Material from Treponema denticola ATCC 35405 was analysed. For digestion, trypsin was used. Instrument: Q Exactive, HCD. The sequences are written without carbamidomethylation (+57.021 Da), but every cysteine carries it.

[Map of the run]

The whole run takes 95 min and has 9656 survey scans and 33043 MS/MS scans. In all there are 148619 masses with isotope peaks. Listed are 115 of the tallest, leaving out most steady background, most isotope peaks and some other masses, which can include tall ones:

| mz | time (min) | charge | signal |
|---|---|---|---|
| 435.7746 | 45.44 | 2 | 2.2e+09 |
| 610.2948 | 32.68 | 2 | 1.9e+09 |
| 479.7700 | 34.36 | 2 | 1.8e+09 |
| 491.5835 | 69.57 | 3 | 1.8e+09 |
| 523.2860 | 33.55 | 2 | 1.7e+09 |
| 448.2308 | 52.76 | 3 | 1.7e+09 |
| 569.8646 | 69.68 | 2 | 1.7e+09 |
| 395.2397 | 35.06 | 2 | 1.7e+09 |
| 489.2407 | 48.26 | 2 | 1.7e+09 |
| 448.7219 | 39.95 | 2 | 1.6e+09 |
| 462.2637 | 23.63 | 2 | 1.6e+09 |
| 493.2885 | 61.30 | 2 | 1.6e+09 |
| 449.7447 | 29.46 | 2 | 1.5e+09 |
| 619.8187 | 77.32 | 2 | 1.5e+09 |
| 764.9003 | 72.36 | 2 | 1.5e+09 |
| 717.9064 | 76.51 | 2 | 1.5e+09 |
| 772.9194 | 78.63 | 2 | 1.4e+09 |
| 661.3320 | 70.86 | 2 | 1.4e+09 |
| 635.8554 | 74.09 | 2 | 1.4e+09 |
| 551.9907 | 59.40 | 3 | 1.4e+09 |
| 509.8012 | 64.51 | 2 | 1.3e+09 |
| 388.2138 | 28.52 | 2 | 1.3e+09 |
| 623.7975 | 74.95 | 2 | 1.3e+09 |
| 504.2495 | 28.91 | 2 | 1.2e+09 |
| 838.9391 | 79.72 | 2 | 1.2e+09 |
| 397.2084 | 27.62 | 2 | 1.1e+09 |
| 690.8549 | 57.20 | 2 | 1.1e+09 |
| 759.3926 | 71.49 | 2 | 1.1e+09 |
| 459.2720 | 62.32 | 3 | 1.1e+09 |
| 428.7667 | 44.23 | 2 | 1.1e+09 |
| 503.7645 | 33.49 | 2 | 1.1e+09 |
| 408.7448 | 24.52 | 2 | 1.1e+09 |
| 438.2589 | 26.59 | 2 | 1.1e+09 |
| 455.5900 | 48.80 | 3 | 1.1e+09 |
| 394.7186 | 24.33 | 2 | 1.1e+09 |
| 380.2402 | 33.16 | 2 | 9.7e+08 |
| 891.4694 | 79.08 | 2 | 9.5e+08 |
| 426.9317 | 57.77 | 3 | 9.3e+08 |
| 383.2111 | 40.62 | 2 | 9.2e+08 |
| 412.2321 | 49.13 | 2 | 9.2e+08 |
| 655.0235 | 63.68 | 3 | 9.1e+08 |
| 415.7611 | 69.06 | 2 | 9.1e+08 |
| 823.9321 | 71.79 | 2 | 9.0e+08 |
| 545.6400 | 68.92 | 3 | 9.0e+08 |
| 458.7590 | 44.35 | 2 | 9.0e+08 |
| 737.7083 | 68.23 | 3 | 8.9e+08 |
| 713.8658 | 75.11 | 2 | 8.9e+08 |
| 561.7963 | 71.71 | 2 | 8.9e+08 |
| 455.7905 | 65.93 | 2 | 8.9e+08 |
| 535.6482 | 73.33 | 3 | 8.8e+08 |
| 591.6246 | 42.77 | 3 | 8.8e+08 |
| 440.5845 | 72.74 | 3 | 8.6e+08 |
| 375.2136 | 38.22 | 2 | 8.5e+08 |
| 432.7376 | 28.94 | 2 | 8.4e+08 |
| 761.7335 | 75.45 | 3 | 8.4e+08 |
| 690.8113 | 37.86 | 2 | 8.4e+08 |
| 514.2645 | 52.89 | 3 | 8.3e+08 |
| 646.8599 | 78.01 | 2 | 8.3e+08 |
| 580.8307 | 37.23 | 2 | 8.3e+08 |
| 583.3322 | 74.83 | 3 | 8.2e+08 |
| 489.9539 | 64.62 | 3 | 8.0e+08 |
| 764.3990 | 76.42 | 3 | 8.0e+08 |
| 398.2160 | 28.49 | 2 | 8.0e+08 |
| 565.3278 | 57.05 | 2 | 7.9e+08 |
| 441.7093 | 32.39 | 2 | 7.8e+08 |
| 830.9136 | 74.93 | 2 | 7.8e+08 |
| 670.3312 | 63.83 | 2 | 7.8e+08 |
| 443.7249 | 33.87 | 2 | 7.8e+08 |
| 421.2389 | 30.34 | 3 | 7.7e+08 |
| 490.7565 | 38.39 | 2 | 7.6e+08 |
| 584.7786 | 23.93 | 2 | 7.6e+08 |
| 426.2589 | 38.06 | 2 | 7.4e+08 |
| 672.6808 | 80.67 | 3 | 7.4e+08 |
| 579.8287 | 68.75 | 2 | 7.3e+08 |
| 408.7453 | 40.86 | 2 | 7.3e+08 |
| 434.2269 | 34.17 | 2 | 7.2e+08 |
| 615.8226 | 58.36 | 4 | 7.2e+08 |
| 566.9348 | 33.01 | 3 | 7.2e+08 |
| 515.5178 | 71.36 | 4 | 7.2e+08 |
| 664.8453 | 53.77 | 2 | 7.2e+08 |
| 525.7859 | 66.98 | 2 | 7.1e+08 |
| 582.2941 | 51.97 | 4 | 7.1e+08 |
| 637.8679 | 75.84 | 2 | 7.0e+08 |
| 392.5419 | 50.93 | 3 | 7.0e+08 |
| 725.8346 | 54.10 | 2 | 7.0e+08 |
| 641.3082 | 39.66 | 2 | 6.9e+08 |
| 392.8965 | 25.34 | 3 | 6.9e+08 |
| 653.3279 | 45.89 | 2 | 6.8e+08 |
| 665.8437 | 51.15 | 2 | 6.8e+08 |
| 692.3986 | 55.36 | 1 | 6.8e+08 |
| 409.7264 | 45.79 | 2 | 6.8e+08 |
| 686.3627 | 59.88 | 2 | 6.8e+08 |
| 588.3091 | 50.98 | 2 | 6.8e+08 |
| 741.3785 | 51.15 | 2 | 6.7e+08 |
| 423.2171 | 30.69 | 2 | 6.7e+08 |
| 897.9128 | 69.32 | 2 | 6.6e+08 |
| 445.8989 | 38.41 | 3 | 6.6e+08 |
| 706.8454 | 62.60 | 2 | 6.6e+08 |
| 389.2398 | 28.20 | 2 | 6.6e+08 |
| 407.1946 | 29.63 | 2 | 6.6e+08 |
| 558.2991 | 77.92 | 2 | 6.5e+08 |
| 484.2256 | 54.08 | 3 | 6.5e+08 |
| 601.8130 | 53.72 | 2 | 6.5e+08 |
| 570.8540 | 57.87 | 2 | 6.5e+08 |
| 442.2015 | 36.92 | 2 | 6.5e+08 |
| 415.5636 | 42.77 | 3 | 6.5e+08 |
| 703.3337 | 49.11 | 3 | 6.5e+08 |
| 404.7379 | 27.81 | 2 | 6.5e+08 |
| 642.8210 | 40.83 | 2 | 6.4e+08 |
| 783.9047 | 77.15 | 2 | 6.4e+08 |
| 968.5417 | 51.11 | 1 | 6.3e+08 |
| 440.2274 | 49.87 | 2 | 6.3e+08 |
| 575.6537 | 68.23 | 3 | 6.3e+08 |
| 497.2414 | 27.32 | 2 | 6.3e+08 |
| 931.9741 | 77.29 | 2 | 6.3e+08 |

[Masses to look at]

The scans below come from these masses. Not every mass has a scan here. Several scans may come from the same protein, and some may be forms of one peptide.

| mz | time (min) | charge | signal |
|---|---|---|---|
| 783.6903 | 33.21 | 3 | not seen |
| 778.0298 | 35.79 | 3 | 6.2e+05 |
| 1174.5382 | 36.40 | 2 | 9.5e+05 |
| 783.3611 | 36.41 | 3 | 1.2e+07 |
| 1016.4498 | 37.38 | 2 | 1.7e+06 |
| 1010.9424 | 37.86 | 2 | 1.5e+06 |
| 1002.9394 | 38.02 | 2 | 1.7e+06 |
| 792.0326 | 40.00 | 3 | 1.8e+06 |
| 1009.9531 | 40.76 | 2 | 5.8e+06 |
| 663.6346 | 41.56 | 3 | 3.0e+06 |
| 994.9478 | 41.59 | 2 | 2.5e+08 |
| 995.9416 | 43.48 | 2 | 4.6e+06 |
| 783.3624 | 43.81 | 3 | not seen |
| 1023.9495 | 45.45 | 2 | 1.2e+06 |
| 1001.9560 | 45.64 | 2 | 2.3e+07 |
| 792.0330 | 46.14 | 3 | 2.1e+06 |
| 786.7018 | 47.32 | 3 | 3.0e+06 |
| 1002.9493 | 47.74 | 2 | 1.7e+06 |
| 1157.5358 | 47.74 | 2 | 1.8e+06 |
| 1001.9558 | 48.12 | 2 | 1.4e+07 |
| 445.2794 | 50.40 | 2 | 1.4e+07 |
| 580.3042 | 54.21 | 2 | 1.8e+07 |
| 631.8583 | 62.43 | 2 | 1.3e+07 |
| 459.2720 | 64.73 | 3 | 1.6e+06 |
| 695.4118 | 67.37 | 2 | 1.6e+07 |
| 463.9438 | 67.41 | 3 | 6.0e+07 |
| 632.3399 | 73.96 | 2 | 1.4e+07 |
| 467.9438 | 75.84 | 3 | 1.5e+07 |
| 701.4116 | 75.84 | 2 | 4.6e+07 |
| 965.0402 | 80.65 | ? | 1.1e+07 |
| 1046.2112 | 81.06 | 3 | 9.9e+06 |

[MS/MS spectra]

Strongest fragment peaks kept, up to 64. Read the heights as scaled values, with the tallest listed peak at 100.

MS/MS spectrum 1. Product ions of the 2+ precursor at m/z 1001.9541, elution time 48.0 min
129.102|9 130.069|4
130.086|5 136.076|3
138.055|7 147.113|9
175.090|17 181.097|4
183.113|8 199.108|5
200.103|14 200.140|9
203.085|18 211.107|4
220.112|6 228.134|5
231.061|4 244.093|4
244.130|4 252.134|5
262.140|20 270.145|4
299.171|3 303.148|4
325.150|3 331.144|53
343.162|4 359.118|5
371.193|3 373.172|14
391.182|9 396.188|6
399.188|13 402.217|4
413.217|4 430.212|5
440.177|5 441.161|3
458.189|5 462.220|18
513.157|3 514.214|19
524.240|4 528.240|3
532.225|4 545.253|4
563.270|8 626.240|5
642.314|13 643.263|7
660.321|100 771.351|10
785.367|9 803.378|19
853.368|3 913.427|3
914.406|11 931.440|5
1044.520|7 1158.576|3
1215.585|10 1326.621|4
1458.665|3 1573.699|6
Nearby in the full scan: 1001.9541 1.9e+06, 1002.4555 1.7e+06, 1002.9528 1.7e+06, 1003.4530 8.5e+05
Annotated peaks: 147.113 (y1 +K); 262.140 (y2 +D); 391.182 (y3 +E); 462.220 (y4 +A); 563.270 (y5 +T); 660.321 (y6 +P); 803.378 (y7 +E(+14.02)); 931.440 (y8 +Q); 1044.520 (y9 +L); 1215.585 (y11 +GN); 1458.665 (y13 +DQ); 1573.699 (y14 +D); 203.085 (b2 +MA); 331.144 (b3 +Q); 430.212 (b4 +V); 129.102 (y1-H2O); 130.086 (y1-NH3); 244.130 (y2-H2O); 373.172 (y3-H2O); 545.253 (y5-H2O); 642.314 (y6-H2O); 785.367 (y7-H2O); 913.427 (y8-H2O); 914.406 (y8-NH3); 1326.621 (y12-NH3); 175.090 (a2); 303.148 (a3); 402.217 (a4); 181.097 (PT-H2O internal); 199.108 (PT internal); 200.103 (AQ internal); 200.140 (QV-CO internal); 228.134 (QV internal); 231.061 (DD internal); 244.093 (DQ internal); 252.134 (PTA-H2O internal); 270.145 (PTA internal); 299.171 (AQV internal); 343.162 (QVD internal); 359.118 (DDQ internal); 399.188 (PTAE internal); 413.217 (QGNL internal); 458.189 (QVDD internal); 514.214 (PTAED internal)
Sequence: MAQVDDQGNLQE(+14.02)PTAEDK 0.90
Source protein: Flagellar filament outer layer protein (flaA, Q73M00)

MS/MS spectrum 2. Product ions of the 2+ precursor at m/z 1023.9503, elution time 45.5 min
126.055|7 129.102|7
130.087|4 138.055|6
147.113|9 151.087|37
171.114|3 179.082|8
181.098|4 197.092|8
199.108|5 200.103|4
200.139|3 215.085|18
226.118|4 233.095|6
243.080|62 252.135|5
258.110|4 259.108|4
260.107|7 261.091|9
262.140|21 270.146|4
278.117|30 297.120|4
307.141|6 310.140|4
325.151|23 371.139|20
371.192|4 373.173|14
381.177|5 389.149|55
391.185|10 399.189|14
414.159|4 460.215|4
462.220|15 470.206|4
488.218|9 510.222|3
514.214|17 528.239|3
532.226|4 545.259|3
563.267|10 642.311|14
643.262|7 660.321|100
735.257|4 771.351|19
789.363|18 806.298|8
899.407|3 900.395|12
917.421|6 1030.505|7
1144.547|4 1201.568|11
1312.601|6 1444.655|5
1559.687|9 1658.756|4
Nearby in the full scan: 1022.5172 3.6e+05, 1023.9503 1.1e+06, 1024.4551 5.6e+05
Compared with scan 1, this peptide measures about 43.99 Da heavier. Shared peaks include that scan's y1, y2, y3, y4, y5 and y6.
Annotated peaks: 147.113 (y1 +K); 262.140 (y2 +D); 391.185 (y3 +E); 462.220 (y4 +A); 563.267 (y5 +T); 660.321 (y6 +P); 789.363 (y7 +E); 917.421 (y8 +Q); 1030.505 (y9 +L); 1144.547 (y10 +N); 1201.568 (y11 +G); 1444.655 (y13 +DQ); 1559.687 (y14 +D); 1658.756 (y15 +V); 261.091 (b2 +(+42.01)-M(+15.99)A); 389.149 (b3 +Q); 488.218 (b4 +V); 129.102 (y1-H2O); 130.087 (y1-NH3); 373.173 (y3-H2O); 545.259 (y5-H2O); 642.311 (y6-H2O); 771.351 (y7-H2O); 899.407 (y8-H2O); 900.395 (y8-NH3); 1312.601 (y12-NH3); 197.092 (b2-CH4SO); 243.080 (b2-H2O); 325.151 (b3-CH4SO); 371.139 (b3-H2O); 470.206 (b4-H2O); 233.095 (a2); 171.114 (PT-CO internal); 181.098 (PT-H2O internal); 199.108 (PT internal); 200.103 (AQ internal); 252.135 (PTA-H2O internal); 258.110 (QE internal); 270.146 (PTA internal); 371.192 (LQE internal); 399.189 (EPTA internal); 514.214 (PTAED internal)
Sequence: (+42.01)-M(+15.99)AQVDDQGNLQEPTAEDK 0.85; or something unlisted 0.15
Source protein: Flagellar filament outer layer protein (flaA, Q73M00)

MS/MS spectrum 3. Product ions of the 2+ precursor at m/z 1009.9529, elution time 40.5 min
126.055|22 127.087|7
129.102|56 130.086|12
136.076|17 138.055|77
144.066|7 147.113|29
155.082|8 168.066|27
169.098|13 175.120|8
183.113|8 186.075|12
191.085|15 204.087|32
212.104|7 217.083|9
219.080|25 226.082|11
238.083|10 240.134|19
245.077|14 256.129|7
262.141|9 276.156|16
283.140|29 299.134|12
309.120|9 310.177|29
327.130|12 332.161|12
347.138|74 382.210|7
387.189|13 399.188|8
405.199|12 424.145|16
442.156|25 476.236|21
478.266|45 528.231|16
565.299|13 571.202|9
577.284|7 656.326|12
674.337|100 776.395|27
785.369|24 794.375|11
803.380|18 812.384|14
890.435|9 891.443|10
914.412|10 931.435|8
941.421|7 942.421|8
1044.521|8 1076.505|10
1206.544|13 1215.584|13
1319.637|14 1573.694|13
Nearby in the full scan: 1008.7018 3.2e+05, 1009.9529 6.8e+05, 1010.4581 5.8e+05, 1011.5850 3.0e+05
Annotated peaks: no ion series assigned
Sequence: unknown

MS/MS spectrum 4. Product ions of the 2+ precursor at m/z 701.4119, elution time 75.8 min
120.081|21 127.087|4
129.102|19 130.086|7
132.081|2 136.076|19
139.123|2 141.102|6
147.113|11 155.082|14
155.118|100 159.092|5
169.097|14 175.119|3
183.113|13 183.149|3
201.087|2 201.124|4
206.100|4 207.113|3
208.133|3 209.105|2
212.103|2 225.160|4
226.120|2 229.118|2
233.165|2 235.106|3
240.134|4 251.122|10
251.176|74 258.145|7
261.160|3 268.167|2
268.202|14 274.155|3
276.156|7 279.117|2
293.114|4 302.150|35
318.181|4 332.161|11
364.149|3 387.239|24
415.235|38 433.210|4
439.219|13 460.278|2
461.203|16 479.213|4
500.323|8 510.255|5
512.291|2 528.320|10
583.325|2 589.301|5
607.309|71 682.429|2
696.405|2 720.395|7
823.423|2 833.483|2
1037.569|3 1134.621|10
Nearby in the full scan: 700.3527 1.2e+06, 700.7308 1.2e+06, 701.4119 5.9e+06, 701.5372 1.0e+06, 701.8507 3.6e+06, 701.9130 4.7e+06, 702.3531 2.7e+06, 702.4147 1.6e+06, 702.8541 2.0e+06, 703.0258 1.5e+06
Annotated peaks: 147.113 (y1 +K); 276.156 (y2 +E); 439.219 (y3 +Y); 510.255 (y4 +A); 607.309 (y5 +P); 720.395 (y6 +I); 833.483 (y7 +L); 1037.569 (y9 +GF); 1134.621 (y10 +P); 268.202 (b2 +(+26.02)-IK); 682.429 (b6); 129.102 (y1-H2O); 130.086 (y1-NH3); 258.145 (y2-H2O); 589.301 (y5-H2O); 251.176 (b2-NH3); 127.087 (PG-CO internal); 141.102 (PA-CO internal); 155.082 (PG internal); 169.097 (PA internal); 207.113 (AY-CO internal); 233.165 (FL-CO internal); 235.106 (AY internal); 261.160 (FL internal); 293.114 (YE internal); 302.150 (PGF internal); 318.181 (GFL internal); 332.161 (PAY internal); 364.149 (AYE internal); 415.235 (PGFL internal); 461.203 (PAYE internal); 528.320 (PGFLI internal); 120.081 (Imm-F); 136.076 (Imm-Y)
Sequence: (+26.02)-IKPGFLIPAYEK 0.85; or something unlisted 0.15
Source protein: Flagellar filament outer layer protein (flaA, Q73M00)

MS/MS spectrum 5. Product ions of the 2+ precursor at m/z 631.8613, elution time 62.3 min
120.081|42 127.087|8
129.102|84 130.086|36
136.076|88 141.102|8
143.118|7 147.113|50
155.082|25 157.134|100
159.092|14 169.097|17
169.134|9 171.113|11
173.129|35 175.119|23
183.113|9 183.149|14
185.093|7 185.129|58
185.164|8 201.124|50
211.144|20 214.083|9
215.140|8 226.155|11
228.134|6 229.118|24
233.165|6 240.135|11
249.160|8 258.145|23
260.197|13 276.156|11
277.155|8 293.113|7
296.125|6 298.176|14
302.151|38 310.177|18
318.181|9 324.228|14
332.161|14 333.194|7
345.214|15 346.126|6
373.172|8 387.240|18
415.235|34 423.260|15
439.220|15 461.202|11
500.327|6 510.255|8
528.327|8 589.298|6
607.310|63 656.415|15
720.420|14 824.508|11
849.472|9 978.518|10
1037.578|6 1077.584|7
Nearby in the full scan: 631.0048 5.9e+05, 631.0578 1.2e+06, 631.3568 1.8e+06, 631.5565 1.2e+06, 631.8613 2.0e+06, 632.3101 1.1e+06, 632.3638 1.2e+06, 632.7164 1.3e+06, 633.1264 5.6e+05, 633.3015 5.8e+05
Against scan 4, the neutral mass is about 139.10 Da lighter. Shared peaks include scan 4's y1, y2, y3, y4, y5 and y9.
Annotated peaks: 147.113 (y1 +K); 276.156 (y2 +E); 439.220 (y3 +Y); 510.255 (y4 +A); 607.310 (y5 +P); 1037.578 (y9); 226.155 (b2 +KP); 656.415 (b6); 824.508 (b8 +PA); 129.102 (y1-H2O); 130.086 (y1-NH3); 258.145 (y2-H2O); 589.298 (y5-H2O); 302.151 (PGF internal); 318.181 (GFL internal); 324.228 (LIP internal); 332.161 (PAY internal); 415.235 (PGFL internal); 461.202 (PAYE internal); 120.081 (Imm-F); 136.076 (Imm-Y)
Sequence: KPGFLIPAYEK 0.99
Source protein: Flagellar filament outer layer protein (flaA, Q73M00)

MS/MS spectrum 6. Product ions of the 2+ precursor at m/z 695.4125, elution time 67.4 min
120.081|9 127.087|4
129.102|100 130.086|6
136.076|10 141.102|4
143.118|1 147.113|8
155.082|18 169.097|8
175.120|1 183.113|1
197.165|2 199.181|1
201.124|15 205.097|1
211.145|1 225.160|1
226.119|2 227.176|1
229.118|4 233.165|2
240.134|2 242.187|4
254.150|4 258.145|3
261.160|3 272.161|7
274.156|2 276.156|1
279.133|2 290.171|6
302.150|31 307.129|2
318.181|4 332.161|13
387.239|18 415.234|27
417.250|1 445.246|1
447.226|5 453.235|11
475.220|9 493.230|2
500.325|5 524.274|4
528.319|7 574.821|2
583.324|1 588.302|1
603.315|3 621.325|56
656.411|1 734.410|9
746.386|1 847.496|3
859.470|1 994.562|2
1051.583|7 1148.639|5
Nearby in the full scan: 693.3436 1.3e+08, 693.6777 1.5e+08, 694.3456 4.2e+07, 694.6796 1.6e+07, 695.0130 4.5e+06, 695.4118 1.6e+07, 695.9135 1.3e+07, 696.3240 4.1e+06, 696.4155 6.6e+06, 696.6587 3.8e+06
Annotated peaks: 147.113 (y1 +K); 290.171 (y2 +E(+14.02)); 453.235 (y3 +Y); 524.274 (y4 +A); 621.325 (y5 +P); 734.410 (y6 +I); 847.496 (y7 +L); 994.562 (y8 +F); 1051.583 (y9 +G); 1148.639 (y10 +P); 574.821 (y10++); 242.187 (b2 +IK); 656.411 (b6); 129.102 (y1-H2O); 130.086 (y1-NH3); 272.161 (y2-H2O); 603.315 (y5-H2O); 225.160 (b2-NH3); 302.150 (PGF internal); 318.181 (GFL internal); 332.161 (PAY internal); 415.234 (PGFL internal); 445.246 (IPAY internal); 475.220 (PAYE(+14.02) internal); 528.319 (PGFLI internal); 120.081 (Imm-F); 136.076 (Imm-Y)
Sequence: IKPGFLIPAYE(+14.02)K 0.90
Source protein: Flagellar filament outer layer protein (flaA, Q73M00)

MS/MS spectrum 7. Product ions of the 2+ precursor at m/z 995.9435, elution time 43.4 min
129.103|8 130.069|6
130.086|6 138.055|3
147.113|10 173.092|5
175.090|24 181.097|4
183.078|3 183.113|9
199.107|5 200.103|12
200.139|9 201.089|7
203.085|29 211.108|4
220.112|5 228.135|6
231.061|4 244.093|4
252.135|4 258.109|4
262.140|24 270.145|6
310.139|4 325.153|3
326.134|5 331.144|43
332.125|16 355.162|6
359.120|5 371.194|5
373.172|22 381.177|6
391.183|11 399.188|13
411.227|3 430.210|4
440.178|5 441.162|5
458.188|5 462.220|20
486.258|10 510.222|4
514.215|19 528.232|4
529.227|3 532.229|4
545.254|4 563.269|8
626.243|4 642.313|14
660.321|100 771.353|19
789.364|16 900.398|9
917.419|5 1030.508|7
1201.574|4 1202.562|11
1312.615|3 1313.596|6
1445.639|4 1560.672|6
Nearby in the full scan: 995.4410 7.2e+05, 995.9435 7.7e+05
Annotated peaks: 147.113 (y1 +K); 262.140 (y2 +D); 391.183 (y3 +E); 462.220 (y4 +A); 563.269 (y5 +T); 660.321 (y6 +P); 789.364 (y7 +E); 917.419 (y8 +Q); 1030.508 (y9 +L); 1202.562 (y11 +GN(+0.98)); 1445.639 (y13 +DQ); 1560.672 (y14 +D); 203.085 (b2 +MA); 331.144 (b3 +Q); 430.210 (b4 +V); 129.103 (y1-H2O); 130.086 (y1-NH3); 373.172 (y3-H2O); 545.254 (y5-H2O); 642.313 (y6-H2O); 771.353 (y7-H2O); 900.398 (y8-NH3); 1312.615 (y12-H2O); 1313.596 (y12-NH3); 175.090 (a2); 173.092 (TA internal); 181.097 (PT-H2O internal); 183.078 (AE-H2O internal); 199.107 (PT internal); 200.103 (AQ internal); 200.139 (QV-CO internal); 201.089 (AE internal); 228.135 (QV internal); 231.061 (DD internal); 244.093 (DQ internal); 252.135 (PTA-H2O internal); 258.109 (QE internal); 270.145 (PTA internal); 355.162 (QEP internal); 359.120 (DDQ internal); 371.194 (LQE internal); 399.188 (EPTA internal); 458.188 (QVDD internal); 514.215 (PTAED internal)
Sequence: MAQVDDQGN(+0.98)LQEPTAEDK isolated at M+1 0.80; or MAQVDDQ(+0.98)GNLQEPTAEDK isolated at M+1 0.05
Source protein: Flagellar filament outer layer protein (flaA, Q73M00)

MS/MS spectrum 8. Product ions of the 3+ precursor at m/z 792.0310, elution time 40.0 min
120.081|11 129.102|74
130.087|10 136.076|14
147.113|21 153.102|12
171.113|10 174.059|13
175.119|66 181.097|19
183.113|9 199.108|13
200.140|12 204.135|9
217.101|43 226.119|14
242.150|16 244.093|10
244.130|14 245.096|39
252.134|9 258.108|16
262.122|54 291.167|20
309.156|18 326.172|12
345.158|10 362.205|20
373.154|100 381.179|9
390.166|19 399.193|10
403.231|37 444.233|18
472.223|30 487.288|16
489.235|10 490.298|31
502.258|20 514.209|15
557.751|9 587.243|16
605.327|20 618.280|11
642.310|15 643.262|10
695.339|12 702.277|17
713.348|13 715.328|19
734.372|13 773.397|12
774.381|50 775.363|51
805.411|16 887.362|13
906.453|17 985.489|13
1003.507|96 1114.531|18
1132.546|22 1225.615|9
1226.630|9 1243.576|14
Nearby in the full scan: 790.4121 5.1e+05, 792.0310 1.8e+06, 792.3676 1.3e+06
Annotated peaks: 147.113 (y1 +K); 204.135 (y2 +G); 291.167 (y3 +S); 362.205 (y4 +A); 490.298 (y5 +K); 605.327 (y6 +D); 734.372 (y7 +E); 805.411 (y8 +A); 906.453 (y9 +T); 1003.507 (y10 +P); 502.258 (y10++); 1132.546 (y11 +E); 174.059 (b1 +(+42.01)-M); 245.096 (b2 +A); 373.154 (b3 +Q); 472.223 (b4 +V); 702.277 (b6 +DD); 887.362 (b8 +QG); 129.102 (y1-H2O); 130.087 (y1-NH3); 985.489 (y10-H2O); 1114.531 (y11-H2O); 1243.576 (y12-NH3); 217.101 (a2); 345.158 (a3); 171.113 (PT-CO internal); 181.097 (PT-H2O internal); 199.108 (PT internal); 200.140 (KA internal); 242.150 (LQ internal); 244.093 (DQ internal); 244.130 (DK internal); 258.108 (QE internal); 642.310 (PTAEDK internal)
Sequence: (+42.01)-MAQVDDQGNLQEPTAEDKASGK 0.90
Source protein: Flagellar filament outer layer protein (flaA, Q73M00)

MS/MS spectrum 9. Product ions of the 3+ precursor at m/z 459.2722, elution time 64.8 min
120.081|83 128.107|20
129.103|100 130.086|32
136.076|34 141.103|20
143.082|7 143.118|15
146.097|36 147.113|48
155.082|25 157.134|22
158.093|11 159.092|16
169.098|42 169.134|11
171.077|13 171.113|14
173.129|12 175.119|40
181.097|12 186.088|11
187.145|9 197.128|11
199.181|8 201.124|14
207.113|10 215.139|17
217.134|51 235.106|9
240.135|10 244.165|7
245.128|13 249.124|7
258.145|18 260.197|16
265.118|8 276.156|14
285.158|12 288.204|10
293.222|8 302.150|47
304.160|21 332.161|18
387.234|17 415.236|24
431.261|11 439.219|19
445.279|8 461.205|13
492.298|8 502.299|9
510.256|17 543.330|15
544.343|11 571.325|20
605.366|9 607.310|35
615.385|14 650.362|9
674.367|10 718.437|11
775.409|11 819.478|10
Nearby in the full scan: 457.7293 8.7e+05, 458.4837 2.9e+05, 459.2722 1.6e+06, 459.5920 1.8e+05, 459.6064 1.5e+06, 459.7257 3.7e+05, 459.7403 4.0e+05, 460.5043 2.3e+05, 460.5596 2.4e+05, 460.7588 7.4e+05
Compared with scan 6, this peptide measures about 14.02 Da lighter. Shared peaks include scan 6's y1. Moved by the same mass: scan 6's y2 to 276.156, y3 to 439.219, y4 to 510.256, y5 to 607.310.
Annotated peaks: 147.113 (y1 +K); 276.156 (y2 +E); 439.219 (y3 +Y); 510.256 (y4 +A); 607.310 (y5 +P); 304.160 (y5++); 543.330 (b5); 129.103 (y1-H2O); 130.086 (y1-NH3); 258.145 (y2-H2O); 302.150 (PGF internal); 332.161 (PAY internal); 415.236 (PGFL internal); 461.205 (PAYE internal); 120.081 (Imm-F); 136.076 (Imm-Y)
Sequence: IKPGFLIPAYEK 0.99
Source protein: Flagellar filament outer layer protein (flaA, Q73M00)

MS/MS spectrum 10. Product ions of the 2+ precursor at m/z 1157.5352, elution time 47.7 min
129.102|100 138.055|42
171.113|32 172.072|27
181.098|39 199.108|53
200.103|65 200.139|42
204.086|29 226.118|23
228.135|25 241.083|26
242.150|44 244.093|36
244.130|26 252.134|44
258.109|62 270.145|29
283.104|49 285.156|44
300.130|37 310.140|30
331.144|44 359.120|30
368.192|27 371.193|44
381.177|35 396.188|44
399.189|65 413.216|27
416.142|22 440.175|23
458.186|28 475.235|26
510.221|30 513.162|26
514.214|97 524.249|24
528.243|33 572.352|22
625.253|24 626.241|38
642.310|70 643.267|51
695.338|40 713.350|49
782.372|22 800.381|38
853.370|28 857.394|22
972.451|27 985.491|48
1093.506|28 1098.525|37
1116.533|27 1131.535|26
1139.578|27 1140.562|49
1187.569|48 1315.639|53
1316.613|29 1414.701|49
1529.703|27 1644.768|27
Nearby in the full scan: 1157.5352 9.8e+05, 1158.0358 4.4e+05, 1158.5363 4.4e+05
Annotated peaks: no ion series assigned
Sequence: no peptide assigned

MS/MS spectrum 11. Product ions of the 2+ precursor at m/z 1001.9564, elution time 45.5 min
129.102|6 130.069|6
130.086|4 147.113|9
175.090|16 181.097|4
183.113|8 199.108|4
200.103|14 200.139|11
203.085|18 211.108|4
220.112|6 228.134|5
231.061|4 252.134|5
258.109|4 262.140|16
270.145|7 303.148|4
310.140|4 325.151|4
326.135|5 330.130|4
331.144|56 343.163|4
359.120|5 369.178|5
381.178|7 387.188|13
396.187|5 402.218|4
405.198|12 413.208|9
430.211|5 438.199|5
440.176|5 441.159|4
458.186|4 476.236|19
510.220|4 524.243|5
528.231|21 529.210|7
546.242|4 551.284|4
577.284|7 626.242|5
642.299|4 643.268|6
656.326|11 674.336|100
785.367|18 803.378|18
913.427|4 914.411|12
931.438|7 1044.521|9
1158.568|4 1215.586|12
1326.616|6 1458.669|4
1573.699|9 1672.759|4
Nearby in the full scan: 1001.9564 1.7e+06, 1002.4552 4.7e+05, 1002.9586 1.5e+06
The same precursor as scan 1, but 2 min earlier. A modification may sit on another residue here, which would move the fragments between the two sites. Shared peaks include scan 1's y1, y2, y7, y8, y9, y11, y13 and y14.
Annotated peaks: 147.113 (y1 +K); 262.140 (y2 +D); 405.198 (y3 +E(+14.02)); 476.236 (y4 +A); 577.284 (y5 +T); 674.336 (y6 +P); 803.378 (y7 +E); 931.438 (y8 +Q); 1044.521 (y9 +L); 1158.568 (y10 +N); 1215.586 (y11 +G); 1458.669 (y13 +DQ); 1573.699 (y14 +D); 1672.759 (y15 +V); 203.085 (b2 +MA); 331.144 (b3 +Q); 430.211 (b4 +V); 129.102 (y1-H2O); 130.086 (y1-NH3); 387.188 (y3-H2O); 656.326 (y6-H2O); 785.367 (y7-H2O); 913.427 (y8-H2O); 914.411 (y8-NH3); 1326.616 (y12-NH3); 175.090 (a2); 303.148 (a3); 402.218 (a4); 181.097 (PT-H2O internal); 199.108 (PT internal); 200.103 (AQ internal); 200.139 (QV-CO internal); 228.134 (QV internal); 231.061 (DD internal); 252.134 (PTA-H2O internal); 258.109 (QE internal); 270.145 (PTA internal); 330.130 (VDD internal); 343.163 (QVD internal); 359.120 (DDQ internal); 458.186 (QVDD internal); 528.231 (PTAE(+14.02)D internal)
Sequence: MAQVDDQGNLQEPTAE(+14.02)DK 0.90
Source protein: Flagellar filament outer layer protein (flaA, Q73M00)

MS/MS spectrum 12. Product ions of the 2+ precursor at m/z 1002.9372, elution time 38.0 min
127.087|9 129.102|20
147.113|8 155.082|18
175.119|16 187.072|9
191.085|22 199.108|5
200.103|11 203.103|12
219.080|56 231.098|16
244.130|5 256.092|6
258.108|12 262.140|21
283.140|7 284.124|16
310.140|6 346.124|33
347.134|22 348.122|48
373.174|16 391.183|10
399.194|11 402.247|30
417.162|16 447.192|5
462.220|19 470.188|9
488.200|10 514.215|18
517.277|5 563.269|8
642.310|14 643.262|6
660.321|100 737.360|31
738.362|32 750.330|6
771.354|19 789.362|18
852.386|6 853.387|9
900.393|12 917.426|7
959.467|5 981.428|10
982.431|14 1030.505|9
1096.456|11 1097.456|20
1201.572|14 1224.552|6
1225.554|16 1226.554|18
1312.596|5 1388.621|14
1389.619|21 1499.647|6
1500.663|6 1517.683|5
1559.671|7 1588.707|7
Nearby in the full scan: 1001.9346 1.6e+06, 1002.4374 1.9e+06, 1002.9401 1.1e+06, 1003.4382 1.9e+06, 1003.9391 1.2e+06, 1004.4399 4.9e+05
Against scan 2, this peptide measures about 42.03 Da lighter. Shared peaks include that scan's y4, y5, y6, y7, y8, y9, y11 and y14.
Annotated peaks: 147.113 (y1 +K); 262.140 (y2 +D); 391.183 (y3 +E); 462.220 (y4 +A); 563.269 (y5 +T); 660.321 (y6 +P); 789.362 (y7 +E); 917.426 (y8 +Q); 1030.505 (y9 +L); 1201.572 (y11 +GN); 1559.671 (y14 +DDQ); 219.080 (b2 +M(+15.99)A); 347.134 (b3 +Q); 129.102 (y1-H2O); 244.130 (y2-H2O); 373.174 (y3-H2O); 642.310 (y6-H2O); 771.354 (y7-H2O); 900.393 (y8-NH3); 1312.596 (y12-NH3); 155.082 (b2-CH4SO); 283.140 (b3-CH4SO); 191.085 (a2); 417.162 (TAED internal); 514.215 (PTAED internal)
Sequence: M(+15.99)AQVDDQGNLQEPTAEDK 0.90
Source protein: Flagellar filament outer layer protein (flaA, Q73M00)

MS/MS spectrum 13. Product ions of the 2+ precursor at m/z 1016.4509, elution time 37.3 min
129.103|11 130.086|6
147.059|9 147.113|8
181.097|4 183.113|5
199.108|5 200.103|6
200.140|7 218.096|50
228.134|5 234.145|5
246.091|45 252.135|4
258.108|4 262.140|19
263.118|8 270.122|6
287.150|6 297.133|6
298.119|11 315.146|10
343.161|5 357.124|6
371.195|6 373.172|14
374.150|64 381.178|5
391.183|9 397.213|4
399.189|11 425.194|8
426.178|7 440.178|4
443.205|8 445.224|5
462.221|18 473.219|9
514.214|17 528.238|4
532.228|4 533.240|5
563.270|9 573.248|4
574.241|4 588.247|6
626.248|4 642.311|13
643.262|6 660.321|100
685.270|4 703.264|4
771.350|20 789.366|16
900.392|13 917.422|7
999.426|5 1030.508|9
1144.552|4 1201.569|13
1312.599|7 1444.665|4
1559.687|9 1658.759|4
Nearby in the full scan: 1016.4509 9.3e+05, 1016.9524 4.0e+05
Compared with scan 12, this peptide measures about 27.03 Da heavier. Recurring here: that scan's y4, y5, y6, y7, y8, y9, y11 and y14.
Annotated peaks: 147.113 (y1 +K); 262.140 (y2 +D); 391.183 (y3 +E); 462.221 (y4 +A); 563.270 (y5 +T); 660.321 (y6 +P); 789.366 (y7 +E); 917.422 (y8 +Q); 1030.508 (y9 +L); 1144.552 (y10 +N); 1201.569 (y11 +G); 1444.665 (y13 +DQ); 1559.687 (y14 +D); 1658.759 (y15 +V); 246.091 (b2 +(+43.01)-MA); 374.150 (b3 +Q); 473.219 (b4 +V); 588.247 (b5 +D); 129.103 (y1-H2O); 130.086 (y1-NH3); 373.172 (y3-H2O); 642.311 (y6-H2O); 771.350 (y7-H2O); 900.392 (y8-NH3); 1312.599 (y12-NH3); 357.124 (b3-NH3); 685.270 (b6-H2O); 147.059 (a1); 218.096 (a2); 445.224 (a4); 181.097 (PT-H2O internal); 199.108 (PT internal); 200.103 (AQ internal); 200.140 (QV-CO internal); 228.134 (QV internal); 258.108 (QE internal); 343.161 (QVD internal); 371.195 (LQE internal); 399.189 (EPTA internal); 514.214 (PTAED internal)
Sequence: (+43.01)-MAQVDDQGNLQEPTAEDK 0.85; or something unlisted 0.15
Source protein: Flagellar filament outer layer protein (flaA, Q73M00)

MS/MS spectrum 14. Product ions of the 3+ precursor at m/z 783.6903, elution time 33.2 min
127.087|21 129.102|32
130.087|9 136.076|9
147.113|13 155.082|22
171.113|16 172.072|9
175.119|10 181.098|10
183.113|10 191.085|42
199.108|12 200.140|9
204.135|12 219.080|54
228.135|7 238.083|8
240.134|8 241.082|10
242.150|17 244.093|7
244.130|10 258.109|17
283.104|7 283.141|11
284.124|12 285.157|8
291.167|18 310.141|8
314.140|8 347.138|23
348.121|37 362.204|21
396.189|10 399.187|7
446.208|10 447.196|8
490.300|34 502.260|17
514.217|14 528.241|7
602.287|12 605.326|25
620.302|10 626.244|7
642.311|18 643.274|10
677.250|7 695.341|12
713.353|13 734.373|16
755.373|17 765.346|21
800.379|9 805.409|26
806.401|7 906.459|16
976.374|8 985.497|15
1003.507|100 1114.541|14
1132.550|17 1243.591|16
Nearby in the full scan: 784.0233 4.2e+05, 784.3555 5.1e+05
Annotated peaks: 147.113 (y1 +K); 204.135 (y2 +G); 291.167 (y3 +S); 362.204 (y4 +A); 490.300 (y5 +K); 605.326 (y6 +D); 734.373 (y7 +E); 805.409 (y8 +A); 906.459 (y9 +T); 1003.507 (y10 +P); 502.260 (y10++); 1132.550 (y11 +E); 219.080 (b2 +M(+15.99)A); 348.121 (b3 +Q(+0.98)); 447.196 (b4 +V); 677.250 (b6 +DD); 976.374 (b9 +QGN); 129.102 (y1-H2O); 130.087 (y1-NH3); 985.497 (y10-H2O); 1114.541 (y11-H2O); 1243.591 (y12-NH3); 155.082 (b2-CH4SO); 284.124 (b3-CH4SO); 191.085 (a2); 171.113 (PT-CO internal); 172.072 (GN internal); 181.098 (PT-H2O internal); 199.108 (PT internal); 200.140 (KA internal); 228.135 (NL internal); 242.150 (LQ internal); 244.093 (DQ internal); 244.130 (DK internal); 258.109 (QE internal); 285.157 (GNL internal); 399.187 (EPTA internal); 514.217 (PTAED internal); 642.311 (PTAEDK internal)
Sequence: M(+15.99)AQ(+0.98)VDDQGNLQEPTAEDKASGK 0.45; or M(+15.99)AQVDDQGN(+0.98)LQEPTAEDKASGK 0.45; or M(+15.99)AQVDDQ(+0.98)GNLQEPTAEDKASGK 0.05
The peaks do not settle the modification site.
Source protein: Flagellar filament outer layer protein (flaA, Q73M00)

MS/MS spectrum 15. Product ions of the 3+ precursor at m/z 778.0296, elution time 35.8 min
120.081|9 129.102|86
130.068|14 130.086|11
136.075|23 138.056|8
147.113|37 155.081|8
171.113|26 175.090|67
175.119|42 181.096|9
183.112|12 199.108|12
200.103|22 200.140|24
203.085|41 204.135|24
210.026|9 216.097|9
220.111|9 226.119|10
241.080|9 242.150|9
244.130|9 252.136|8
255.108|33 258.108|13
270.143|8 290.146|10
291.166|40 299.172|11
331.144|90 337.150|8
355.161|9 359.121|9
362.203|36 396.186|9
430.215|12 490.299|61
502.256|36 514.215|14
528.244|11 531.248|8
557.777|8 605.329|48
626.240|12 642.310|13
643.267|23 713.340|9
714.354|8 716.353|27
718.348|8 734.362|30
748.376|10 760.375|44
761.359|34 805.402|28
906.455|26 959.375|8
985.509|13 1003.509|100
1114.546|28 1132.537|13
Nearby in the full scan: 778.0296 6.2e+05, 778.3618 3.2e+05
Relative to scan 8, this peptide measures about 42.00 Da lighter. Shared peaks include that scan's y5, y6, y7, y8, y9, y10, y10++ and y11. Moved by the same mass: that scan's b2 to 203.085, b3 to 331.144, b4 to 430.215.
Annotated peaks: 147.113 (y1 +K); 204.135 (y2 +G); 291.166 (y3 +S); 362.203 (y4 +A); 490.299 (y5 +K); 605.329 (y6 +D); 734.362 (y7 +E); 805.402 (y8 +A); 906.455 (y9 +T); 1003.509 (y10 +P); 502.256 (y10++); 1132.537 (y11 +E); 203.085 (b2 +MA); 331.144 (b3 +Q); 430.215 (b4 +V); 959.375 (b9); 129.102 (y1-H2O); 130.086 (y1-NH3); 716.353 (y7-H2O); 985.509 (y10-H2O); 1114.546 (y11-H2O); 557.777 (y11-H2O++); 175.090 (a2); 171.113 (PT-CO internal); 181.096 (PT-H2O internal); 199.108 (PT internal); 200.103 (AQ internal); 200.140 (KA internal); 216.097 (ASG internal); 242.150 (LQ internal); 244.130 (DK internal); 252.136 (PTA-H2O internal); 258.108 (QE internal); 270.143 (PTA internal); 299.172 (AQV internal); 337.150 (QEP-H2O internal); 355.161 (QEP internal); 359.121 (DDQ internal); 514.215 (PTAED internal); 642.310 (PTAEDK internal)
Sequence: MAQVDDQGNLQEPTAEDKASGK 0.99
Source protein: Flagellar filament outer layer protein (flaA, Q73M00)

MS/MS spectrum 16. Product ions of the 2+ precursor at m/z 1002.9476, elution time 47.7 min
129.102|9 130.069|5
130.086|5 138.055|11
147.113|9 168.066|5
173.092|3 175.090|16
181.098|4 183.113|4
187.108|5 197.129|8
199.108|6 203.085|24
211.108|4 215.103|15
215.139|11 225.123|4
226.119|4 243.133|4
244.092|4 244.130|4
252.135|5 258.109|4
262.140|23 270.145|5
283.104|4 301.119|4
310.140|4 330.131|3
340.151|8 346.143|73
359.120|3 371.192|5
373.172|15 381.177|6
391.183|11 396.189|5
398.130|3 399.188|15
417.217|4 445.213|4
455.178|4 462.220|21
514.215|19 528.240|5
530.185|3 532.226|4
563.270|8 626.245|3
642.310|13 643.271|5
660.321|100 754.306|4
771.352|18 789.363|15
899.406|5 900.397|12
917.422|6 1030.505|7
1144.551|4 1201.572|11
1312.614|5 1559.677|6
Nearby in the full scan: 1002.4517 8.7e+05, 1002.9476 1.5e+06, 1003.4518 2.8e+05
Same precursor as scan 12, but 10 min later. Shared peaks include scan 12's y4, y5, y6, y7, y8, y9, y11 and y14.
Annotated peaks: 147.113 (y1 +K); 262.140 (y2 +D); 391.183 (y3 +E); 462.220 (y4 +A); 563.270 (y5 +T); 660.321 (y6 +P); 789.363 (y7 +E); 917.422 (y8 +Q); 1030.505 (y9 +L); 1144.551 (y10 +N); 1201.572 (y11 +G); 1559.677 (y14 +DDQ); 129.102 (y1-H2O); 130.086 (y1-NH3); 244.130 (y2-H2O); 373.172 (y3-H2O); 642.310 (y6-H2O); 771.352 (y7-H2O); 899.406 (y8-H2O); 900.397 (y8-NH3); 1312.614 (y12-NH3); 173.092 (TA internal); 181.098 (PT-H2O internal); 187.108 (VD-CO internal); 199.108 (PT internal); 215.103 (VD internal); 244.092 (DQ internal); 252.135 (PTA-H2O internal); 258.109 (QE internal); 270.145 (PTA internal); 330.131 (VDD internal); 359.120 (DDQ internal); 371.192 (LQE internal); 399.188 (EPTA internal); 514.215 (PTAED internal)
Sequence: M(+15.99)AQVDDQGNLQEPTAEDK 0.99
Source protein: Flagellar filament outer layer protein (flaA, Q73M00)

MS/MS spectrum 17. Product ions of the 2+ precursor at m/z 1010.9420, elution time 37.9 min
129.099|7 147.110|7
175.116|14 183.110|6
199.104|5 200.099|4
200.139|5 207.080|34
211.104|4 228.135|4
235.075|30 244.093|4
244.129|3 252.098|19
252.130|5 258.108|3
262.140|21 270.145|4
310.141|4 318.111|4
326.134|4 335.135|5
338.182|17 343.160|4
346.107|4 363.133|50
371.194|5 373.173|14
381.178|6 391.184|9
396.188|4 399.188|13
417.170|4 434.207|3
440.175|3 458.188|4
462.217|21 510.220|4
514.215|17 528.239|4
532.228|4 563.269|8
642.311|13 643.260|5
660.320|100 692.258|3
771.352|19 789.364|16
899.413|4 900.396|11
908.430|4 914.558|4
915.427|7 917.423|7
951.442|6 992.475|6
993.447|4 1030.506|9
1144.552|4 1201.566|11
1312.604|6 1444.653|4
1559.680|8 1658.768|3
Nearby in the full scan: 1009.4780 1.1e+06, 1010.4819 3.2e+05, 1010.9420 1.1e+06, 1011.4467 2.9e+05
Relative to scan 13, this peptide measures about 11.02 Da lighter. Recurring here: that scan's y6, y7, y8, y9, y10, y11, y13 and y15. Shifted by that mass: that scan's b2 to 235.075, b3 to 363.133.
Annotated peaks: 147.110 (y1 +K); 262.140 (y2 +D); 391.184 (y3 +E); 462.217 (y4 +A); 563.269 (y5 +T); 660.320 (y6 +P); 789.364 (y7 +E); 917.423 (y8 +Q); 1030.506 (y9 +L); 1144.552 (y10 +N); 1201.566 (y11 +G); 1444.653 (y13 +DQ); 1658.768 (y15 +VD); 235.075 (b2 +M(+31.99)A); 363.133 (b3 +Q); 692.258 (b6 +VDD); 1559.680 (b14); 244.129 (y2-H2O); 373.173 (y3-H2O); 642.311 (y6-H2O); 771.352 (y7-H2O); 899.413 (y8-H2O); 900.396 (y8-NH3); 1312.604 (y12-NH3); 346.107 (b3-NH3); 207.080 (a2); 335.135 (a3); 200.139 (QV-CO internal); 228.135 (QV internal); 244.093 (DQ internal); 258.108 (QE internal); 270.145 (PTA internal); 343.160 (QVD internal); 371.194 (LQE internal); 399.188 (EPTA internal); 458.188 (QVDD internal); 514.215 (PTAED internal)
Sequence: M(+31.99)AQVDDQGNLQEPTAEDK 0.85; or something unlisted 0.15
Source protein: Flagellar filament outer layer protein (flaA, Q73M00)

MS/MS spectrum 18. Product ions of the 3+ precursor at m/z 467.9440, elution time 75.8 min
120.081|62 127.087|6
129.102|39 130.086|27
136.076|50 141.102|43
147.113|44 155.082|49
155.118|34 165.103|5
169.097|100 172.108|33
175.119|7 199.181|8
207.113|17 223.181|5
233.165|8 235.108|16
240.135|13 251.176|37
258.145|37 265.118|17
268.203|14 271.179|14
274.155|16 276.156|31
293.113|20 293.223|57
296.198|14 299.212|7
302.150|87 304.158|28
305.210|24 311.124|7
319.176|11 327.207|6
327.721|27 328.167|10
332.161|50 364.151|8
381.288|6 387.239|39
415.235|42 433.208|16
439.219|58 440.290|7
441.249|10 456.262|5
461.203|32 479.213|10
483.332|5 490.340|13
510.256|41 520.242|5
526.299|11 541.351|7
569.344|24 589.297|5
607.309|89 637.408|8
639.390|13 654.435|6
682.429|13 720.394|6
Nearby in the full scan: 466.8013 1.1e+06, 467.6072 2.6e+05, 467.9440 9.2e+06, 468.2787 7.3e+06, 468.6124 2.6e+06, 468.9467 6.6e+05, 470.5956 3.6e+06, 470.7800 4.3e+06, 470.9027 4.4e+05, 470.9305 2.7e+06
Same neutral mass as scan 4, at another charge and at about the same time. Shared peaks include that scan's b2, b6, y1, y2, y3, y4, y5 and y6.
Annotated peaks: 147.113 (y1 +K); 276.156 (y2 +E); 439.219 (y3 +Y); 510.256 (y4 +A); 607.309 (y5 +P); 304.158 (y5++); 720.394 (y6 +I); 268.203 (b2 +(+26.02)-IK); 569.344 (b5 +PGF); 682.429 (b6 +L); 129.102 (y1-H2O); 130.086 (y1-NH3); 258.145 (y2-H2O); 589.297 (y5-H2O); 251.176 (b2-NH3); 541.351 (a5); 654.435 (a6); 302.150 (PGF internal); 332.161 (PAY internal); 364.151 (AYE internal); 415.235 (PGFL internal); 461.203 (PAYE internal); 120.081 (Imm-F); 136.076 (Imm-Y)
Sequence: (+26.02)-IKPGFLIPAYEK 0.80; or something unlisted 0.20
Source protein: Flagellar filament outer layer protein (flaA, Q73M00), if the peptide is right

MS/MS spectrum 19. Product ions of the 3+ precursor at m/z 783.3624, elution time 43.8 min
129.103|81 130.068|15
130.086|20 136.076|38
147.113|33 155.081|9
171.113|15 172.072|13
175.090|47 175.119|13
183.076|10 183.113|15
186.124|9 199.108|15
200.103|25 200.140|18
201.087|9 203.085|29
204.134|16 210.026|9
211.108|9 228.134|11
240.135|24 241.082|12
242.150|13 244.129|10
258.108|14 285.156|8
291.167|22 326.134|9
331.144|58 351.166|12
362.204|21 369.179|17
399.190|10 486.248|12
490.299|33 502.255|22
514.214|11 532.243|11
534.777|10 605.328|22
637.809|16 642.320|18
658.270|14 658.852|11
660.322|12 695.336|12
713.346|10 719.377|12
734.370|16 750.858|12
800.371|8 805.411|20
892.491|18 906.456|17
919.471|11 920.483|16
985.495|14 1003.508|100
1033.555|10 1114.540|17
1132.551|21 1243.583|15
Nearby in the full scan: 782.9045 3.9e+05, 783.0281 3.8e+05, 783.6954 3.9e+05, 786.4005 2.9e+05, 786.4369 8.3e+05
Against scan 15, this peptide measures about 16.00 Da heavier. Recurring here: scan 15's y5, y6, y7, y8, y9, y10, y10++ and y11.
Annotated peaks: 147.113 (y1 +K); 204.134 (y2 +G); 291.167 (y3 +S); 362.204 (y4 +A); 490.299 (y5 +K); 605.328 (y6 +D); 734.370 (y7 +E); 805.411 (y8 +A); 906.456 (y9 +T); 1003.508 (y10 +P); 502.255 (y10++); 1132.551 (y11 +E); 129.103 (y1-H2O); 130.086 (y1-NH3); 186.124 (y2-H2O); 985.495 (y10-H2O); 1114.540 (y11-H2O); 1243.583 (y12-NH3); 155.081 (b2-CH4SO); 285.156 (GNL internal); 399.190 (EPTA internal); 514.214 (PTAED internal)
Sequence: M(+15.99)AQVDDQGNLQEPTAEDKASGK 0.99
Source protein: Flagellar filament outer layer protein (flaA, Q73M00)

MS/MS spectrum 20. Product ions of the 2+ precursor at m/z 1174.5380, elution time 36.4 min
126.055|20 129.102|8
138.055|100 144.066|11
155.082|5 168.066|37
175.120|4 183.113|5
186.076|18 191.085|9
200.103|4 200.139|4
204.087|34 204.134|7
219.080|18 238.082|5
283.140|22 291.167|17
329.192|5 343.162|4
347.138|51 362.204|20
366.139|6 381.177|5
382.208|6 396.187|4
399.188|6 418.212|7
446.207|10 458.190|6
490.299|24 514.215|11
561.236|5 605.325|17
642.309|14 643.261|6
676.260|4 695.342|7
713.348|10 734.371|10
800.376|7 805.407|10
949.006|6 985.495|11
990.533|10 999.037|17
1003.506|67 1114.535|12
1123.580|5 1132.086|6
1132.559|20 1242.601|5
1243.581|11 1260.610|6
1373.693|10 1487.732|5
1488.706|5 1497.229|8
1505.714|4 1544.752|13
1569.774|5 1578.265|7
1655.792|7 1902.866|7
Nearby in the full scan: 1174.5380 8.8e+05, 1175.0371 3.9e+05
The same neutral mass as scan 19, in a different charge state, but 7 min earlier. Shared peaks include that scan's y3, y4, y5, y6, y7, y8, y10 and y11.
Annotated peaks: 204.134 (y2 +GK); 291.167 (y3 +S); 362.204 (y4 +A); 490.299 (y5 +K); 605.325 (y6 +D); 734.371 (y7 +E); 805.407 (y8 +A); 1003.506 (y10 +PT); 1132.559 (y11 +E); 1260.610 (y12 +Q); 1373.693 (y13 +L); 1487.732 (y14 +N); 1544.752 (y15 +G); 1902.866 (y18 +DDQ); 219.080 (b2 +M(+15.99)A); 347.138 (b3 +Q); 446.207 (b4 +V); 561.236 (b5 +D); 676.260 (b6 +D); 129.102 (y1-H2O); 985.495 (y10-H2O); 1114.535 (y11-H2O); 1242.601 (y12-H2O); 1243.581 (y12-NH3); 1655.792 (y16-NH3); 155.082 (b2-CH4SO); 283.140 (b3-CH4SO); 382.208 (b4-CH4SO); 191.085 (a2); 418.212 (a4); 200.103 (AQ internal); 200.139 (KA internal); 343.162 (QVD internal); 399.188 (EPTA internal); 458.190 (QVDD internal); 514.215 (PTAED internal); 642.309 (PTAEDK internal)
Sequence: M(+15.99)AQVDDQGNLQEPTAEDKASGK 0.99
Source protein: Flagellar filament outer layer protein (flaA, Q73M00)

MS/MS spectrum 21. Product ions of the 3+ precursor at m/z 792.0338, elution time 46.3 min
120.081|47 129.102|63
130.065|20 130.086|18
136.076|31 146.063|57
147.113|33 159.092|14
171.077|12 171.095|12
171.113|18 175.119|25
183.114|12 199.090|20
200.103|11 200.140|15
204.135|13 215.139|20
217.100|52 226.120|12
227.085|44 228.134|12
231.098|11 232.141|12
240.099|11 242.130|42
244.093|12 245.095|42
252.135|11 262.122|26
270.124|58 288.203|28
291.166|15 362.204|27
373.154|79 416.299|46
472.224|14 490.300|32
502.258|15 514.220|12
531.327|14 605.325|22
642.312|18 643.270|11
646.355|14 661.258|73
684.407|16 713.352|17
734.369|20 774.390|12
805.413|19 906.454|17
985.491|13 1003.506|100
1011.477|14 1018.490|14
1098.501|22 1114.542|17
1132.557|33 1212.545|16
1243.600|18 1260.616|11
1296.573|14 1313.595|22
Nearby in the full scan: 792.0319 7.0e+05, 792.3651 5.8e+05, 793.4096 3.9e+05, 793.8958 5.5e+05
Same precursor as scan 8, but 6 min later. The peaks in common include that scan's y5, y6, y7, y8, y9, y10, y10++ and y11.
Annotated peaks: 147.113 (y1 +K); 204.135 (y2 +G); 291.166 (y3 +S); 362.204 (y4 +A); 490.300 (y5 +K); 605.325 (y6 +D); 734.369 (y7 +E); 805.413 (y8 +A); 906.454 (y9 +T); 1003.506 (y10 +P); 502.258 (y10++); 1132.557 (y11 +E); 1260.616 (y12 +Q); 245.095 (b2 +(+42.01)-MA); 373.154 (b3 +Q); 472.224 (b4 +V); 129.102 (y1-H2O); 130.086 (y1-NH3); 985.491 (y10-H2O); 1114.542 (y11-H2O); 227.085 (b2-H2O); 146.063 (a1); 217.100 (a2); 200.103 (AQ internal); 200.140 (KA internal); 228.134 (QV internal); 244.093 (DQ internal); 642.312 (PTAEDK internal)
Sequence: (+42.01)-MAQVDDQGNLQEPTAEDKASGK 0.90
Source protein: Flagellar filament outer layer protein (flaA, Q73M00)

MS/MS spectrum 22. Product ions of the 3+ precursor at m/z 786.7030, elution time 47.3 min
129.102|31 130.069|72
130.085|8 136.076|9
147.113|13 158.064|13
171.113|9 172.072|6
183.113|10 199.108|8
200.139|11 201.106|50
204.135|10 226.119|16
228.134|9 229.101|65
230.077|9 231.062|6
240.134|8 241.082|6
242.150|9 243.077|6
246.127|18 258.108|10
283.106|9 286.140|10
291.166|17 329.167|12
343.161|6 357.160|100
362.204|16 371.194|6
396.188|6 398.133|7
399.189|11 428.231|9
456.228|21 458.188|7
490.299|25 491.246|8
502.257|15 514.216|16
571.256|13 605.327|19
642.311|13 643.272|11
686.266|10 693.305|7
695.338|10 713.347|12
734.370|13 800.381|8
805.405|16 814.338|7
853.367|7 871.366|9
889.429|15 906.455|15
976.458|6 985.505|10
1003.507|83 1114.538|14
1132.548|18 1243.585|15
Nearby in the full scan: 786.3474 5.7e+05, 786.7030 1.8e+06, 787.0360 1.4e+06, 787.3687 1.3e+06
Relative to scan 15, the neutral mass is about 26.02 Da heavier. Shared peaks include that scan's y5, y6, y7, y8, y9, y10, y10++ and y11. Moved by the same mass: that scan's b2 to 229.101, b3 to 357.160, b4 to 456.228.
Annotated peaks: 147.113 (y1 +K); 204.135 (y2 +G); 291.166 (y3 +S); 362.204 (y4 +A); 490.299 (y5 +K); 605.327 (y6 +D); 734.370 (y7 +E); 805.405 (y8 +A); 906.455 (y9 +T); 1003.507 (y10 +P); 502.257 (y10++); 1132.548 (y11 +E); 158.064 (b1 +(+26.02)-M); 229.101 (b2 +A); 357.160 (b3 +Q); 456.228 (b4 +V); 571.256 (b5 +D); 814.338 (b7 +DQ); 871.366 (b8 +G); 129.102 (y1-H2O); 130.085 (y1-NH3); 889.429 (y9-NH3); 985.505 (y10-H2O); 1114.538 (y11-H2O); 1243.585 (y12-NH3); 130.069 (a1); 201.106 (a2); 329.167 (a3); 428.231 (a4); 171.113 (PT-CO internal); 172.072 (GN internal); 199.108 (PT internal); 200.139 (KA internal); 228.134 (QV internal); 231.062 (DD internal); 242.150 (LQ internal); 258.108 (QE internal); 343.161 (QVD internal); 371.194 (LQE internal); 399.189 (EPTA internal); 458.188 (QVDD internal); 514.216 (PTAED internal); 642.311 (PTAEDK internal)
Sequence: (+26.02)-MAQVDDQGNLQEPTAEDKASGK 0.90
Source protein: Flagellar filament outer layer protein (flaA, Q73M00)

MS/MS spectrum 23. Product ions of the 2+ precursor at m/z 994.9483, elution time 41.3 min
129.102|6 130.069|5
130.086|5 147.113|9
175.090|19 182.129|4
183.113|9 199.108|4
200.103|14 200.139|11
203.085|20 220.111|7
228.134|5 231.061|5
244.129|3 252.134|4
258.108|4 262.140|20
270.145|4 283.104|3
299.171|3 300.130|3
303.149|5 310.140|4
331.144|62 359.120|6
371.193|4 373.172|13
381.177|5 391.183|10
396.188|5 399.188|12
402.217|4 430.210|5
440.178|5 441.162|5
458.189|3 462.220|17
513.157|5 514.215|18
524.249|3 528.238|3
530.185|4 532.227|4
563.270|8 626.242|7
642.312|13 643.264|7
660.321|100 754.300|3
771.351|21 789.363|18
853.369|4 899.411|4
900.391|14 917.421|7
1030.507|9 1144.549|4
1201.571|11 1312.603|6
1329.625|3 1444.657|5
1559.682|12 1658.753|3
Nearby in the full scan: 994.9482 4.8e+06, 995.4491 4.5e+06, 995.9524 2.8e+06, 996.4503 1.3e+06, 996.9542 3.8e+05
Against scan 1, the neutral mass is about 14.01 Da lighter. The peaks in common include that scan's b3, b4, y1, y2, y3, y4, y5 and y6. Shifted by that mass: that scan's y7 to 789.363, y8 to 917.421, y9 to 1030.507, y11 to 1201.571, y13 to 1444.657.
Annotated peaks: 147.113 (y1 +K); 262.140 (y2 +D); 391.183 (y3 +E); 462.220 (y4 +A); 563.270 (y5 +T); 660.321 (y6 +P); 789.363 (y7 +E); 917.421 (y8 +Q); 1030.507 (y9 +L); 1144.549 (y10 +N); 1201.571 (y11 +G); 1329.625 (y12 +Q); 1444.657 (y13 +D); 1559.682 (y14 +D); 1658.753 (y15 +V); 203.085 (b2 +MA); 331.144 (b3 +Q); 430.210 (b4 +V); 129.102 (y1-H2O); 130.086 (y1-NH3); 244.129 (y2-H2O); 373.172 (y3-H2O); 642.312 (y6-H2O); 771.351 (y7-H2O); 899.411 (y8-H2O); 900.391 (y8-NH3); 1312.603 (y12-NH3); 175.090 (a2); 303.149 (a3); 402.217 (a4); 199.108 (PT internal); 200.103 (AQ internal); 200.139 (QV-CO internal); 228.134 (QV internal); 231.061 (DD internal); 252.134 (PTA-H2O internal); 258.108 (QE internal); 270.145 (PTA internal); 299.171 (AQV internal); 300.130 (QGN internal); 359.120 (DDQ internal); 371.193 (LQE internal); 399.188 (EPTA internal); 458.189 (QVDD internal); 514.215 (PTAED internal)
Sequence: MAQVDDQGNLQEPTAEDK 0.99
Source protein: Flagellar filament outer layer protein (flaA, Q73M00)

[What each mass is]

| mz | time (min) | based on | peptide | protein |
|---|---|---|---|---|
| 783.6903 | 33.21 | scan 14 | M(+15.99)AQ(+0.98)VDDQGNLQEPTAEDKASGK (site uncertain) | flaA |
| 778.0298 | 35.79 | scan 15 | MAQVDDQGNLQEPTAEDKASGK | flaA |
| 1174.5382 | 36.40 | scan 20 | M(+15.99)AQVDDQGNLQEPTAEDKASGK | flaA |
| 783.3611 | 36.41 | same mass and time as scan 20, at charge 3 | M(+15.99)AQVDDQGNLQEPTAEDKASGK | flaA |
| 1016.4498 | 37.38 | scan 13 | (+43.01)-MAQVDDQGNLQEPTAEDK | flaA |
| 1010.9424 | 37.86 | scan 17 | M(+31.99)AQVDDQGNLQEPTAEDK | flaA |
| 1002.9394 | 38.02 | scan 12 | M(+15.99)AQVDDQGNLQEPTAEDK | flaA |
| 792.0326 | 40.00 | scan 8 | (+42.01)-MAQVDDQGNLQEPTAEDKASGK | flaA |
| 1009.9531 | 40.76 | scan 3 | unlabelled | - |
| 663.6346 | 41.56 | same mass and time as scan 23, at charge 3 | MAQVDDQGNLQEPTAEDK | flaA |
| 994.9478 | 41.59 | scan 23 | MAQVDDQGNLQEPTAEDK | flaA |
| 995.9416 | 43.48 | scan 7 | MAQVDDQGN(+0.98)LQEPTAEDK isolated at M+1 (uncertain) | flaA |
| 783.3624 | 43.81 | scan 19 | M(+15.99)AQVDDQGNLQEPTAEDKASGK | flaA |
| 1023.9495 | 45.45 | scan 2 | (+42.01)-M(+15.99)AQVDDQGNLQEPTAEDK | flaA |
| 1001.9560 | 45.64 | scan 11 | MAQVDDQGNLQEPTAE(+14.02)DK | flaA |
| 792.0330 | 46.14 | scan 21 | (+42.01)-MAQVDDQGNLQEPTAEDKASGK | flaA |
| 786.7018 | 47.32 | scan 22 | (+26.02)-MAQVDDQGNLQEPTAEDKASGK | flaA |
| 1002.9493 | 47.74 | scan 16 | M(+15.99)AQVDDQGNLQEPTAEDK | flaA |
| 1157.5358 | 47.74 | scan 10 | unlabelled | - |
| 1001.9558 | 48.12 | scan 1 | MAQVDDQGNLQE(+14.02)PTAEDK | flaA |
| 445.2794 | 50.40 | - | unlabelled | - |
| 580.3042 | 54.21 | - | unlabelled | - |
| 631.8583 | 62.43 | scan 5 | KPGFLIPAYEK | flaA |
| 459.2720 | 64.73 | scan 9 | IKPGFLIPAYEK | flaA |
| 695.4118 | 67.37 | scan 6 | IKPGFLIPAYE(+14.02)K | flaA |
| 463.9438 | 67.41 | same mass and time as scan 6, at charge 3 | IKPGFLIPAYE(+14.02)K | flaA |
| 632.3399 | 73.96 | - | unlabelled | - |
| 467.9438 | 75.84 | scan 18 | (+26.02)-IKPGFLIPAYEK (uncertain) | flaA, if the peptide is right |
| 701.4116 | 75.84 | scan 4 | (+26.02)-IKPGFLIPAYEK | flaA |
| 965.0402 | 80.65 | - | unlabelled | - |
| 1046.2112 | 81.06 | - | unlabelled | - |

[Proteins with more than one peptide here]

- Scans 1, 2, 4, 5, 6, 7, 8, 9, 11, 12, 13, 14, 15, 16, 17, 19, 20, 21, 22 and 23: 4 peptides of Flagellar filament outer layer protein (flaA, Q73M00). These scans cover residues 133-166 of its 349 residues. Scan 18 may belong here too.